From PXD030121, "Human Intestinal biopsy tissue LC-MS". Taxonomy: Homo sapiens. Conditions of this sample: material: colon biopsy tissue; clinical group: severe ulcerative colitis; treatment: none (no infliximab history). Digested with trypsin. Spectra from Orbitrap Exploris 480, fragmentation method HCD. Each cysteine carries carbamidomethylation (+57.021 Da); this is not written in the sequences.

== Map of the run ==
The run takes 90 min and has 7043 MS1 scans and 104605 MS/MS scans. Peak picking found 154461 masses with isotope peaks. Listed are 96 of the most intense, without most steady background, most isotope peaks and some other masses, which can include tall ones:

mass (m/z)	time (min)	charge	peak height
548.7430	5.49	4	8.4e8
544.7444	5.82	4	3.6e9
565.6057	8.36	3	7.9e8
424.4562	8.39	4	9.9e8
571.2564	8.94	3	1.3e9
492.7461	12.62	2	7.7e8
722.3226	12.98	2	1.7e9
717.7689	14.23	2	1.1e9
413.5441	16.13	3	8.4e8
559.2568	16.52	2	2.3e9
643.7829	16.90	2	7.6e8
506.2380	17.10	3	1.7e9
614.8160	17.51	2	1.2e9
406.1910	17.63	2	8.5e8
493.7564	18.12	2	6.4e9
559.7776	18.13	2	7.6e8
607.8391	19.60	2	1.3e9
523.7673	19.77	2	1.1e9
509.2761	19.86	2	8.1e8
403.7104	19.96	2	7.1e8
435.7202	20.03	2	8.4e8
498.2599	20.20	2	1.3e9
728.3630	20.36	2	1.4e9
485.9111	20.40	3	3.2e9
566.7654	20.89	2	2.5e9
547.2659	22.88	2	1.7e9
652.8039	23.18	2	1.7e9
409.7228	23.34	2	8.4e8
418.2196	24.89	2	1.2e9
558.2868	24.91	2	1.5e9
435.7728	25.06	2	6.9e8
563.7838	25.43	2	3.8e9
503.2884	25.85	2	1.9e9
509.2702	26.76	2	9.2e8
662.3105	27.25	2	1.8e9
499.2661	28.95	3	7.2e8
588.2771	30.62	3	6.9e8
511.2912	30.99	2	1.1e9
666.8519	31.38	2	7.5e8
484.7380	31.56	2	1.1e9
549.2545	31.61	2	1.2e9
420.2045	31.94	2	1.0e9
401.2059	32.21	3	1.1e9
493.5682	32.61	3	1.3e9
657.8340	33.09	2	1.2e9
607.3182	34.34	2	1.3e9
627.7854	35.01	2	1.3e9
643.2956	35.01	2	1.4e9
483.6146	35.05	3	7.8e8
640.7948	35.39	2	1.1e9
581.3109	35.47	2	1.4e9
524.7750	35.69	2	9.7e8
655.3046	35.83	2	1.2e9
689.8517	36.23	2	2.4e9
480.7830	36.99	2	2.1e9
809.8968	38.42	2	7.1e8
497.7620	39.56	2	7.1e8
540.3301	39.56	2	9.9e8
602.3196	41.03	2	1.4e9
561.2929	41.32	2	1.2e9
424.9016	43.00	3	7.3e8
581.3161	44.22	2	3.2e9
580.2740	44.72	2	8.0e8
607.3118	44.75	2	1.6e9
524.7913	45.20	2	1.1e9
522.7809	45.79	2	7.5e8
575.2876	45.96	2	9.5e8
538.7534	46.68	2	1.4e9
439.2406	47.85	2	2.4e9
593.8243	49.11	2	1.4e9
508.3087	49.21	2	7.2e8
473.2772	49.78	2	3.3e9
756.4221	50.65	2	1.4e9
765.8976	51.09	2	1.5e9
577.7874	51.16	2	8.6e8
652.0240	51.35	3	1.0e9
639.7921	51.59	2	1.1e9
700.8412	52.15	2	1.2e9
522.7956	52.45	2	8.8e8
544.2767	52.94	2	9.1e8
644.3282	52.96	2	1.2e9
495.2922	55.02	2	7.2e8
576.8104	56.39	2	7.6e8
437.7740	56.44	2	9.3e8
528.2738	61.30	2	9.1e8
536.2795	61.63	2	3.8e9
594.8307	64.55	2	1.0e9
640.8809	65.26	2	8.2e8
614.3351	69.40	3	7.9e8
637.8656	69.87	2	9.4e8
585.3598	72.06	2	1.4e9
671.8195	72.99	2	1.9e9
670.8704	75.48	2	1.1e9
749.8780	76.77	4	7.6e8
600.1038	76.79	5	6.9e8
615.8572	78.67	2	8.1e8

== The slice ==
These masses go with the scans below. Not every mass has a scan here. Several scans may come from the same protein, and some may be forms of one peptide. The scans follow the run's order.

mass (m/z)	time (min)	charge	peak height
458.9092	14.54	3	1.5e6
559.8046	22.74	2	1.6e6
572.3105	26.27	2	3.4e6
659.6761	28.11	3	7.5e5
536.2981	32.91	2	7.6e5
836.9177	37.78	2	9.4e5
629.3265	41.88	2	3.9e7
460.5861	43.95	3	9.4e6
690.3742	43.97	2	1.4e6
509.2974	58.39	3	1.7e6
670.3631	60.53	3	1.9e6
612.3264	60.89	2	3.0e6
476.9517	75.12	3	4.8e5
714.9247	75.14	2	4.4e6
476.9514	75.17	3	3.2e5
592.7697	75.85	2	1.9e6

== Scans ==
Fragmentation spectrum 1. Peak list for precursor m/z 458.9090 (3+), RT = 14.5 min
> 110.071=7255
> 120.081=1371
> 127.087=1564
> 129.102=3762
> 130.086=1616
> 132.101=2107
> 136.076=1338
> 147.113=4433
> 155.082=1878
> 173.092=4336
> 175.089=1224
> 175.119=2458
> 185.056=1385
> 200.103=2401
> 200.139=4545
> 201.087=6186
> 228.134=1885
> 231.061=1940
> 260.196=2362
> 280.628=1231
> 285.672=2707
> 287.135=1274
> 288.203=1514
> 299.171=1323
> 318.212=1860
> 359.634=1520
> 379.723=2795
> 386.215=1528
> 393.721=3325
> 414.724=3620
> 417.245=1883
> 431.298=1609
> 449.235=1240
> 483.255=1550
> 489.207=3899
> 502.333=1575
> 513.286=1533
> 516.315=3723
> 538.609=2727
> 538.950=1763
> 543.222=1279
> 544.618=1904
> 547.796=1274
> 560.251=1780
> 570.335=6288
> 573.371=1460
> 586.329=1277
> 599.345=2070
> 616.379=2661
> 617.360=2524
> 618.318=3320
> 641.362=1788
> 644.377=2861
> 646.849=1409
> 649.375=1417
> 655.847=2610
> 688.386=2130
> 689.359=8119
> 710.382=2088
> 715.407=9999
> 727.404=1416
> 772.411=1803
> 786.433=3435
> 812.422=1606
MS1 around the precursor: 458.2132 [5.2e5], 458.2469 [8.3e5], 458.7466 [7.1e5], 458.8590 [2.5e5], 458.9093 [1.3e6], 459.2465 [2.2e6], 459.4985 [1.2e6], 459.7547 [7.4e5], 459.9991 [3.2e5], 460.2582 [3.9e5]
Peak annotations: 147.113 = y1, 318.212 = y2, 431.298 = y3, 502.333 = y4, 616.379 = y5, 489.207 = b5, 560.251 = b6, 129.102 = y1-H2O, 130.086 = y1-NH3, 599.345 = y5-NH3, 727.404 = y6-NH3, 543.222 = b6-NH3, 175.089 = a2
Proposed peptide: MATNAAAQNAIK[+43.0058]K (90%)

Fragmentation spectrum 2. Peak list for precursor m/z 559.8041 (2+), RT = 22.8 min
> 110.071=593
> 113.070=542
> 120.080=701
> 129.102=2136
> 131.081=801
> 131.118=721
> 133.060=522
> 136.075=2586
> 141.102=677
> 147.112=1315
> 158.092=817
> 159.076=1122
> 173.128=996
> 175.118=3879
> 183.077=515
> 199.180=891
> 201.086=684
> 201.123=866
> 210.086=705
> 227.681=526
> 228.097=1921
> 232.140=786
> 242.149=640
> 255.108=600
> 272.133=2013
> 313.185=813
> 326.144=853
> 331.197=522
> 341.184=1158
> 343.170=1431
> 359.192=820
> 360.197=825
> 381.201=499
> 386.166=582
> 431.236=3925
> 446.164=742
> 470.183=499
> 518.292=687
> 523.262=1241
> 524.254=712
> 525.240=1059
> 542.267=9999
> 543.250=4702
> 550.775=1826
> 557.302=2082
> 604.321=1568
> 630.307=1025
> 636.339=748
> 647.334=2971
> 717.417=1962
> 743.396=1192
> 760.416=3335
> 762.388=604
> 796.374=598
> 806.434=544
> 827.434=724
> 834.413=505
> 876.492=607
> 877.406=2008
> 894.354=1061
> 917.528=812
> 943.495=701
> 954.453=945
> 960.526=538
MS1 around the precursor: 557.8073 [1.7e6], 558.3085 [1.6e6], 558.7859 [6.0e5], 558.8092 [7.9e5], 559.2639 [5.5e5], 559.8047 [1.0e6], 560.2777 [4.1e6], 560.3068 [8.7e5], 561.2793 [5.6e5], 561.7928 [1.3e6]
Peak annotations: 147.112 = y1, 518.292 = y4, 647.334 = y5, 760.416 = y6, 960.526 = y8, 159.076 = b2, 359.192 = b4, 129.102 = y1-H2O, 630.307 = y5-NH3, 743.396 = y6-NH3, 228.097 = b3-H2O, 341.184 = b4-H2O, 131.081 = a2, 331.197 = a4
Proposed peptide: ASSLIEEAK[+43.0058]K (90%)

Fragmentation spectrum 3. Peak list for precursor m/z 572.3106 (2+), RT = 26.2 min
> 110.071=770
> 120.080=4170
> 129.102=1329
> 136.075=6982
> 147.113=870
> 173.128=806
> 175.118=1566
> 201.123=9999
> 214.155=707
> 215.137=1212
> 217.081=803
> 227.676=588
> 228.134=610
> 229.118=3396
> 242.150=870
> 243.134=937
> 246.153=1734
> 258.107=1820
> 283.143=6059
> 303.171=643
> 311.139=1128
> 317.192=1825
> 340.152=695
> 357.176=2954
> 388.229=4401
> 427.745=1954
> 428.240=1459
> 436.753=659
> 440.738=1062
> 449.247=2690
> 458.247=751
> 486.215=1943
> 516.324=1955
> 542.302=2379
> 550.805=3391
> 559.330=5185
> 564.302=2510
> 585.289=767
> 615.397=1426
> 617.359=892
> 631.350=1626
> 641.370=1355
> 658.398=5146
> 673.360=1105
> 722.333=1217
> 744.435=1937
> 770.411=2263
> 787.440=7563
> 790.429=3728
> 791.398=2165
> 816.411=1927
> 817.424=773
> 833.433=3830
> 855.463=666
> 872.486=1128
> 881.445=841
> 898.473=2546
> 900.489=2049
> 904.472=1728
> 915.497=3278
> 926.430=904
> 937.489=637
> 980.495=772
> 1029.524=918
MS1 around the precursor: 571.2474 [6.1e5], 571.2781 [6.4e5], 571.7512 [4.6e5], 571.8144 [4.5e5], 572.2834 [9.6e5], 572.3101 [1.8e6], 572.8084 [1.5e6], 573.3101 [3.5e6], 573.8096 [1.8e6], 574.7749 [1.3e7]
Peak annotations: 175.118 = y1, 246.153 = y2, 317.192 = y3, 388.229 = y4, 559.330 = y5, 658.398 = y6, 787.440 = y7, 915.497 = y8, 458.247 = y8(2+), 229.118 = b2, 357.176 = b3, 486.215 = b4, 585.289 = b5, 542.302 = y5-NH3, 641.370 = y6-NH3, 770.411 = y7-NH3, 449.247 = y8-H2O(2+), 340.152 = b3-NH3, 201.123 = a2, 214.155 = internal-LQ-CO, 242.150 = internal-LQ, 258.107 = internal-QE
Proposed peptide: DLQEVK[+43.0058]AAAR (90%)

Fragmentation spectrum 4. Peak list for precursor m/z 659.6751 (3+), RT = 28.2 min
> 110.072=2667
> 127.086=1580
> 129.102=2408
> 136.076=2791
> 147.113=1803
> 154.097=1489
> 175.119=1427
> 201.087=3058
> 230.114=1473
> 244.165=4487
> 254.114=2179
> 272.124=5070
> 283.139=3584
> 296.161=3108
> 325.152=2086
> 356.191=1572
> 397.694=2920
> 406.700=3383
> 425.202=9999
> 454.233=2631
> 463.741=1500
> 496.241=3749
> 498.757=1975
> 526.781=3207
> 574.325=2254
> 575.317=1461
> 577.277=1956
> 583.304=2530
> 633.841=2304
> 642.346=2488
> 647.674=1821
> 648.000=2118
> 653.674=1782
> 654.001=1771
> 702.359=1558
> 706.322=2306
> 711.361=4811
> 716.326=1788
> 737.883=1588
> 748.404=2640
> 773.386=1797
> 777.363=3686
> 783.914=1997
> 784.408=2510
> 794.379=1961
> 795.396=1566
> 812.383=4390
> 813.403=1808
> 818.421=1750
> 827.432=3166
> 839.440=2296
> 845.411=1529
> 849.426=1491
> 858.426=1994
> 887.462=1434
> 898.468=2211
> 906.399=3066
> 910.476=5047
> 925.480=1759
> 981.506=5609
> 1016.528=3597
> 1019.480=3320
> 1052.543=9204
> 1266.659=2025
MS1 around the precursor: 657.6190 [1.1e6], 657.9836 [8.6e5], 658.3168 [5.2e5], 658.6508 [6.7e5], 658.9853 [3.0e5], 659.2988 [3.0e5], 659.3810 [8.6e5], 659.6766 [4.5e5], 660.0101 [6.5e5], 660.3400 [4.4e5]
Peak annotations: none made
Proposed peptide: unidentified

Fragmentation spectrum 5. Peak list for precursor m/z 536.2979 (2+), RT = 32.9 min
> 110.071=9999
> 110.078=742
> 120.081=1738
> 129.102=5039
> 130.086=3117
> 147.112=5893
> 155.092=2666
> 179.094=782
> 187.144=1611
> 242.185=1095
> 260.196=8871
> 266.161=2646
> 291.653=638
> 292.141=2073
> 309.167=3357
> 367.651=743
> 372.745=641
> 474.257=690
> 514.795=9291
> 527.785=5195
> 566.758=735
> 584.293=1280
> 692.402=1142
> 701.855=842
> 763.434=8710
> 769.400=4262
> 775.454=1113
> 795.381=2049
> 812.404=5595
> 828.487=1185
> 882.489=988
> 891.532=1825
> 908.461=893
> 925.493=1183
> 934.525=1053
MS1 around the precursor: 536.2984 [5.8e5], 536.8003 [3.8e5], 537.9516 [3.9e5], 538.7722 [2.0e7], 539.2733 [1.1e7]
Peak annotations: 147.112 = y1, 260.196 = y2, 692.402 = y6, 763.434 = y7, 934.525 = y8, 309.167 = b2, 584.293 = b5, 812.404 = b7, 925.493 = b8, 129.102 = y1-H2O, 130.086 = y1-NH3, 242.185 = y2-H2O, 292.141 = b2-NH3, 795.381 = b7-NH3, 908.461 = b8-NH3, 527.785 = precursor-NH3(2+), 110.071 = imm. H, 120.081 = imm. F
Proposed peptide: HK[+43.0058]AGFLDLK (65%); else [+43.0058]-HKAGFLDLK (25%)
The doubt is over which residue is modified.

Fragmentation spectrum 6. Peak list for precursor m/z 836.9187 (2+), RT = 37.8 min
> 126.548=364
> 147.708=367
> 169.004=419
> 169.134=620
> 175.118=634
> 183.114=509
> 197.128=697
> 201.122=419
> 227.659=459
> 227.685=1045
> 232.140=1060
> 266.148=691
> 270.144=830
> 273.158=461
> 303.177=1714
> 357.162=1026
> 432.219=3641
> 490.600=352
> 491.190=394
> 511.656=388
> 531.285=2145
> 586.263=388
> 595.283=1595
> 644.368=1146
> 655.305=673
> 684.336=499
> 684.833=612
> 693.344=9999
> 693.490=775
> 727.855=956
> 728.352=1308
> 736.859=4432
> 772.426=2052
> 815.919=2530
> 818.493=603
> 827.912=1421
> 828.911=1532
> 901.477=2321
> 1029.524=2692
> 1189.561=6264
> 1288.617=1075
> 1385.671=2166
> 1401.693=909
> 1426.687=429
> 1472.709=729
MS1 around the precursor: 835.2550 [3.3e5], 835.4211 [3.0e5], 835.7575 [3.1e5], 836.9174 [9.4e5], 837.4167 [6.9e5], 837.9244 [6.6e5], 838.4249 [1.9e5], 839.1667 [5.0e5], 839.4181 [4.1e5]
Peak annotations: 175.118 = y1, 232.140 = y2, 303.177 = y3, 432.219 = y4, 531.285 = y5, 644.368 = y6, 772.426 = y7, 901.477 = y8, 1029.524 = y9, 1189.561 = y10, 595.283 = y10(2+), 1288.617 = y11, 1385.671 = y12, 693.344 = y12(2+), 1472.709 = y13, 736.859 = y13(2+), 201.122 = b2, 684.336 = y12-H2O(2+), 684.833 = y12-NH3(2+), 727.855 = y13-H2O(2+), 728.352 = y13-NH3(2+), 183.114 = b2-H2O, 270.144 = b3-H2O, 827.912 = precursor-H2O(2+), 169.134 = internal-PV-CO, 197.128 = internal-PV
Proposed peptide: ISSPVCQEQLVEAGR (99%)

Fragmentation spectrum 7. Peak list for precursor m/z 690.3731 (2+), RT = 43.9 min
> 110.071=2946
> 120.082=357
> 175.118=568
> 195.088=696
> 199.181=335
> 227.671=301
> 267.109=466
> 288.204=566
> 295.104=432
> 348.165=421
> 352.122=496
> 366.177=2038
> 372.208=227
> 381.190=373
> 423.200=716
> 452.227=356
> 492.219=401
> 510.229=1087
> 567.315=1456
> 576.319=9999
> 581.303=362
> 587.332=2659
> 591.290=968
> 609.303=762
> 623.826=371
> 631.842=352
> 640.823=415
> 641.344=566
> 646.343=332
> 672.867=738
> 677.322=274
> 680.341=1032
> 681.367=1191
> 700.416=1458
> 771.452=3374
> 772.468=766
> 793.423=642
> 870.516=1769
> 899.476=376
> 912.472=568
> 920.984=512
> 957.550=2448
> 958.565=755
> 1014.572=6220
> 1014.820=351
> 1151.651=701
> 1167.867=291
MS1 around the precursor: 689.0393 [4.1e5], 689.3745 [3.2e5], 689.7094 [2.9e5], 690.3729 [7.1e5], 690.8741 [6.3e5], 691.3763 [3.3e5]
Peak annotations: 175.118 = y1, 587.332 = y5, 700.416 = y6, 771.452 = y7, 870.516 = y8, 957.550 = y9, 1014.572 = y10, 576.319 = y11(2+), 366.177 = b3, 423.200 = b4, 510.229 = b5, 609.303 = b6, 680.341 = b7, 793.423 = b8, 567.315 = y11-H2O(2+), 631.842 = y12-H2O(2+), 348.165 = b3-H2O, 492.219 = b5-H2O, 591.290 = b6-H2O, 581.303 = a6, 681.367 = precursor-H2O(2+), 195.088 = internal-HG, 267.109 = internal-EH, 381.190 = internal-HGSV, 110.071 = imm. H
Proposed peptide: VEHGSVALPAIMR (99%)

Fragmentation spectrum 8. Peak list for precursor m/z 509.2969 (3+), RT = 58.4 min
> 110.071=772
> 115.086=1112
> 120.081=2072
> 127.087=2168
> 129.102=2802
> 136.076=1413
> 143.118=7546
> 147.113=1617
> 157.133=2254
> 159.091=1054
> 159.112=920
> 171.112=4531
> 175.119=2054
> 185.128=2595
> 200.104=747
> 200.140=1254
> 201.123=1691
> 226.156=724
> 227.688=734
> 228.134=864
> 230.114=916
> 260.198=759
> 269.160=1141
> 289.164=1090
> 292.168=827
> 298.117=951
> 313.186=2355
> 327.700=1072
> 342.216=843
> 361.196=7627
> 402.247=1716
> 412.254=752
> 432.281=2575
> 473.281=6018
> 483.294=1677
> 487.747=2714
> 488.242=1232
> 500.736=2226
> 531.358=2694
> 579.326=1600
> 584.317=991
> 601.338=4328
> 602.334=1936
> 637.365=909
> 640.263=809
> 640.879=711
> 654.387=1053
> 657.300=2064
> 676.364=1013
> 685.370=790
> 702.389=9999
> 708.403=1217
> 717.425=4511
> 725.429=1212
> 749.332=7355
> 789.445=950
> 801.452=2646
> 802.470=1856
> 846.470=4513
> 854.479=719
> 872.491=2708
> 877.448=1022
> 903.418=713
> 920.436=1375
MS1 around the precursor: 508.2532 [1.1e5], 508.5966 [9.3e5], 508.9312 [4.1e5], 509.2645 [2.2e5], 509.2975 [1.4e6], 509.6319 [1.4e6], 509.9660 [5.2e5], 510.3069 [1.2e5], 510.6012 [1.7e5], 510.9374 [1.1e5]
Peak annotations: none made
Proposed peptide: unknown

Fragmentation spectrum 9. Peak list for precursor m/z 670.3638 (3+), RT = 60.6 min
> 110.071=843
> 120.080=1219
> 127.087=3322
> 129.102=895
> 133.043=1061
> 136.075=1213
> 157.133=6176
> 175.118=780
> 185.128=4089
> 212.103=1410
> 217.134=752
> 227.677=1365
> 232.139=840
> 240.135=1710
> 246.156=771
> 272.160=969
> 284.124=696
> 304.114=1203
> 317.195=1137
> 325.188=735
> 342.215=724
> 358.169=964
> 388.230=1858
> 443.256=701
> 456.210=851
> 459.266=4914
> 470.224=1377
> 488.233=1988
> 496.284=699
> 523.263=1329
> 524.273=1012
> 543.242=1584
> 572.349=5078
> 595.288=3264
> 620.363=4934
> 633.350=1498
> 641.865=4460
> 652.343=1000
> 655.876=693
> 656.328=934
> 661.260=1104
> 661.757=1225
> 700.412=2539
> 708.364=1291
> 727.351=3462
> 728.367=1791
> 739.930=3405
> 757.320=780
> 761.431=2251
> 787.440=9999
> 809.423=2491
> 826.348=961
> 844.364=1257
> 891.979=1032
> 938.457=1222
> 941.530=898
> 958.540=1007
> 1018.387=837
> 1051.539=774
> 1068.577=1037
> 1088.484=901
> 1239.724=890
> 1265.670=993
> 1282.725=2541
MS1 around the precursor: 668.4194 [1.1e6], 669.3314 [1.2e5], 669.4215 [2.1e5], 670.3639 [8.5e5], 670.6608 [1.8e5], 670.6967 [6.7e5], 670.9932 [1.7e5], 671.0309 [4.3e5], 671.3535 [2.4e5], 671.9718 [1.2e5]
Peak annotations: 175.118 = y1, 246.156 = y2, 317.195 = y3, 388.230 = y4, 459.266 = y5, 572.349 = y6, 700.412 = y7, 787.440 = y8, 958.540 = y9, 1282.725 = y12, 641.865 = y12(2+), 761.431 = y15(2+), 185.128 = b2, 272.160 = b3, 488.233 = b5, 656.328 = b7, 938.457 = b10, 1051.539 = b11, 633.350 = y12-NH3(2+), 470.224 = b5-H2O, 157.133 = a2, 212.103 = internal-PN, 240.135 = internal-PAA, 284.124 = internal-DPA, 304.114 = internal-STD, 325.188 = internal-PNL, 496.284 = internal-PNLK[+43.0058]
Proposed peptide: ALSTDPAAPNLK[+43.0058]SQLAAAAR (90%)

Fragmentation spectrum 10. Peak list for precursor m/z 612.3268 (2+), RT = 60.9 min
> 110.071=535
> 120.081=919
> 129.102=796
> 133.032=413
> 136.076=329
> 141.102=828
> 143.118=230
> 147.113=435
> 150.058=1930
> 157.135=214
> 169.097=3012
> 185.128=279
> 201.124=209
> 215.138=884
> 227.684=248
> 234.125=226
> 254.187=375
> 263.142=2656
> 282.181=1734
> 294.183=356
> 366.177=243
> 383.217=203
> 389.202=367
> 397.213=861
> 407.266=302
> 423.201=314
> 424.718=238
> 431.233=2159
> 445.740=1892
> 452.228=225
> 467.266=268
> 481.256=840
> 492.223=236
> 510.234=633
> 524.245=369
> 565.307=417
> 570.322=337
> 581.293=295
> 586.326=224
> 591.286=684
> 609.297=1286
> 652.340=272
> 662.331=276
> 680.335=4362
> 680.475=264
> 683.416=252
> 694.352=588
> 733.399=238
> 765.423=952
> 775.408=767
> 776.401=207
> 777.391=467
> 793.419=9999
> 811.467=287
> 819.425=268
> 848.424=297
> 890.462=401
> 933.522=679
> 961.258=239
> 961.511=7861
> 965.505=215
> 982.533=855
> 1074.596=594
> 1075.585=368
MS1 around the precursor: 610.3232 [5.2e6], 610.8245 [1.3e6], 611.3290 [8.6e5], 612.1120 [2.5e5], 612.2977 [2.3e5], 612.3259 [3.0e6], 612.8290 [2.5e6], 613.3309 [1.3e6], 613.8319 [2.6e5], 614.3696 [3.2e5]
Relative to scan 7, this peptide measures about 156.09 Da lighter. Shared peaks include that scan's b3, b4, b5, b6, b7 and b8. Moved by the same mass: scan 7's y5 to 431.233 (y4 here).
Peak annotations: 150.058 = y1, 263.142 = y2, 431.233 = y4, 366.177 = b3, 423.201 = b4, 510.234 = b5, 609.297 = b6, 680.335 = b7, 793.419 = b8, 397.213 = b8(2+), 445.740 = b9(2+), 961.511 = b10, 481.256 = b10(2+), 1074.596 = b11, 492.223 = b5-H2O, 591.286 = b6-H2O, 662.331 = b7-H2O, 775.408 = b8-H2O, 201.124 = a2, 652.340 = a7, 765.423 = a8, 141.102 = internal-PA-CO, 157.135 = internal-AL-CO, 169.097 = internal-PA, 185.128 = internal-AL, 282.181 = internal-ALP, 110.071 = imm. H
Proposed peptide: VEHGSVALPAIM (99%)

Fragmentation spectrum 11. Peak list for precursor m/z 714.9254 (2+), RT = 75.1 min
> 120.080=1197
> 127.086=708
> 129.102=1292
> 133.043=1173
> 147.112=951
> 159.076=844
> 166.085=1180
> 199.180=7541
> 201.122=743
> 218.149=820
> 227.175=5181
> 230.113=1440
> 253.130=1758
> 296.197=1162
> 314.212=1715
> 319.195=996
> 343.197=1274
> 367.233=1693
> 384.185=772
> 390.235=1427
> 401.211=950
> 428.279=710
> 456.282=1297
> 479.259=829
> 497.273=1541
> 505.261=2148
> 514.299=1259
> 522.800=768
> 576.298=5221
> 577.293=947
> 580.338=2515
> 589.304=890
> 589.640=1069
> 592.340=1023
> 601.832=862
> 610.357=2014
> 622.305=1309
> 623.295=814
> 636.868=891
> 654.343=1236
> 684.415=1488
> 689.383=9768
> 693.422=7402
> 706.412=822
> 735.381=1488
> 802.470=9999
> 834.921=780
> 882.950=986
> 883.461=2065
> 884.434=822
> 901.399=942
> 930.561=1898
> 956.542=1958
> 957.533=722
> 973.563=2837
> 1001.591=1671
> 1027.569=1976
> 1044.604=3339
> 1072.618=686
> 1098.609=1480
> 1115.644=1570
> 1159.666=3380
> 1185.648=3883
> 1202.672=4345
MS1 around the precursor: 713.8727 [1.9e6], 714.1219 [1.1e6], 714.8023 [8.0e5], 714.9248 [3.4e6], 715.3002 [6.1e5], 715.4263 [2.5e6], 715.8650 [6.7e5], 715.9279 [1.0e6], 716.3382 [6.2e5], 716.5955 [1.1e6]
Peak annotations: 147.112 = y1, 218.149 = y2, 319.195 = y3, 390.235 = y4, 505.261 = y5, 576.298 = y6, 689.383 = y7, 802.470 = y8, 973.563 = y9, 1044.604 = y10, 522.800 = y10(2+), 1115.644 = y11, 1202.672 = y12, 601.832 = y12(2+), 227.175 = b2, 314.212 = b3, 456.282 = b5, 129.102 = y1-H2O, 201.122 = y2-NH3, 956.542 = y9-NH3, 1027.569 = y10-NH3, 514.299 = y10-NH3(2+), 1098.609 = y11-NH3, 1185.648 = y12-NH3, 296.197 = b3-H2O, 367.233 = b4-H2O, 610.357 = b6-NH3, 199.180 = a2, 706.412 = precursor-NH3(2+), 159.076 = internal-SA, 230.113 = internal-SAA, 343.197 = internal-LSAA, 401.211 = internal-SAAK[+43.0058]
Proposed peptide: LLSAAK[+43.0058]ILADATAK (90%)

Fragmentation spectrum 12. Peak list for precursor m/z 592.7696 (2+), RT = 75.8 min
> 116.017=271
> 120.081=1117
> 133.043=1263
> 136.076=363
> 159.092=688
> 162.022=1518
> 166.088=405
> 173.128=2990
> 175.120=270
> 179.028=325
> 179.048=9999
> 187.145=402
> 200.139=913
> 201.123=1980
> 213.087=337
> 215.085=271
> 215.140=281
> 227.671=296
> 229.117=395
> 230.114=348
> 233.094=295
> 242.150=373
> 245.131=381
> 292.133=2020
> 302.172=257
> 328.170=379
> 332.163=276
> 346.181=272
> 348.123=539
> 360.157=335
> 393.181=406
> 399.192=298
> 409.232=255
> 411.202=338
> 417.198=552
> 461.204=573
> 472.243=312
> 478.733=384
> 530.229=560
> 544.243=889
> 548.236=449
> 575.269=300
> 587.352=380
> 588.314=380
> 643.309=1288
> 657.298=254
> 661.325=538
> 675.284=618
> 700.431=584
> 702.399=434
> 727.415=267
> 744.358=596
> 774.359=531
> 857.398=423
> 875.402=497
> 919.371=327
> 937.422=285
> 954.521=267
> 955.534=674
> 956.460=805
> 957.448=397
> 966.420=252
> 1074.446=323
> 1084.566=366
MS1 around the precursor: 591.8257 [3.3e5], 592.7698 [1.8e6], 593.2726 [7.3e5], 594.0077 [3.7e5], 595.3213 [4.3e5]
Peak annotations: 179.048 = y1, 292.133 = y2, 393.181 = y3, 201.123 = b2, 302.172 = b3, 417.198 = b4, 548.236 = b5, 661.325 = b6, 399.192 = b4-H2O, 530.229 = b5-H2O, 643.309 = b6-H2O, 774.359 = b7-H2O, 875.402 = b8-H2O, 173.128 = a2, 187.145 = internal-TI-CO, 215.085 = internal-MT-H2O, 215.140 = internal-TI, 233.094 = internal-MT, 245.131 = internal-ML, 328.170 = internal-LMT-H2O, 346.181 = internal-LMT, 348.123 = internal-TDM, 360.157 = internal-DML, 461.204 = internal-TDML, 133.043 = imm. C(cam)
Proposed peptide: TVTDMLMTIC (99%)

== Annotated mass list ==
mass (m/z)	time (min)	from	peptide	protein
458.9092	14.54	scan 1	MATNAAAQNAIK[+43.0058]K	TLN1
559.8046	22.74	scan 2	ASSLIEEAK[+43.0058]K	TLN1
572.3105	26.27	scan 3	DLQEVK[+43.0058]AAAR	TLN1
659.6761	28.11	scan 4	unlabelled	-
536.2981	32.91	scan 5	HK[+43.0058]AGFLDLK (site uncertain)	TLN1
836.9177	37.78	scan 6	ISSPVCQEQLVEAGR	TLN1
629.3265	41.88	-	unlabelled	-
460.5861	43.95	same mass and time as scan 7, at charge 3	VEHGSVALPAIMR	TLN1
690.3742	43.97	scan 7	VEHGSVALPAIMR	TLN1
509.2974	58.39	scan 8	unlabelled	-
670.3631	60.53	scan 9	ALSTDPAAPNLK[+43.0058]SQLAAAAR	TLN1
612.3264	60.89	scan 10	VEHGSVALPAIM	TLN1
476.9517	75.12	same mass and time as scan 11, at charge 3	LLSAAK[+43.0058]ILADATAK	TLN1
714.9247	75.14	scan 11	LLSAAK[+43.0058]ILADATAK	TLN1
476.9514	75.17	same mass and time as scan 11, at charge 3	LLSAAK[+43.0058]ILADATAK	TLN1
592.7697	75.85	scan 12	TVTDMLMTIC	TLN1

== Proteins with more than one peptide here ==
- Scans 1, 2, 3, 5, 6, 7, 9, 10, 11 and 12: 10 peptides of Talin-1 (TLN1, Q9Y490). These scans cover residues 107-116, 255-263, 442-454, 727-741, 856-869, 899-911, 1063-1072, 1162-1171 and 1321-1340 of its 2541 residues.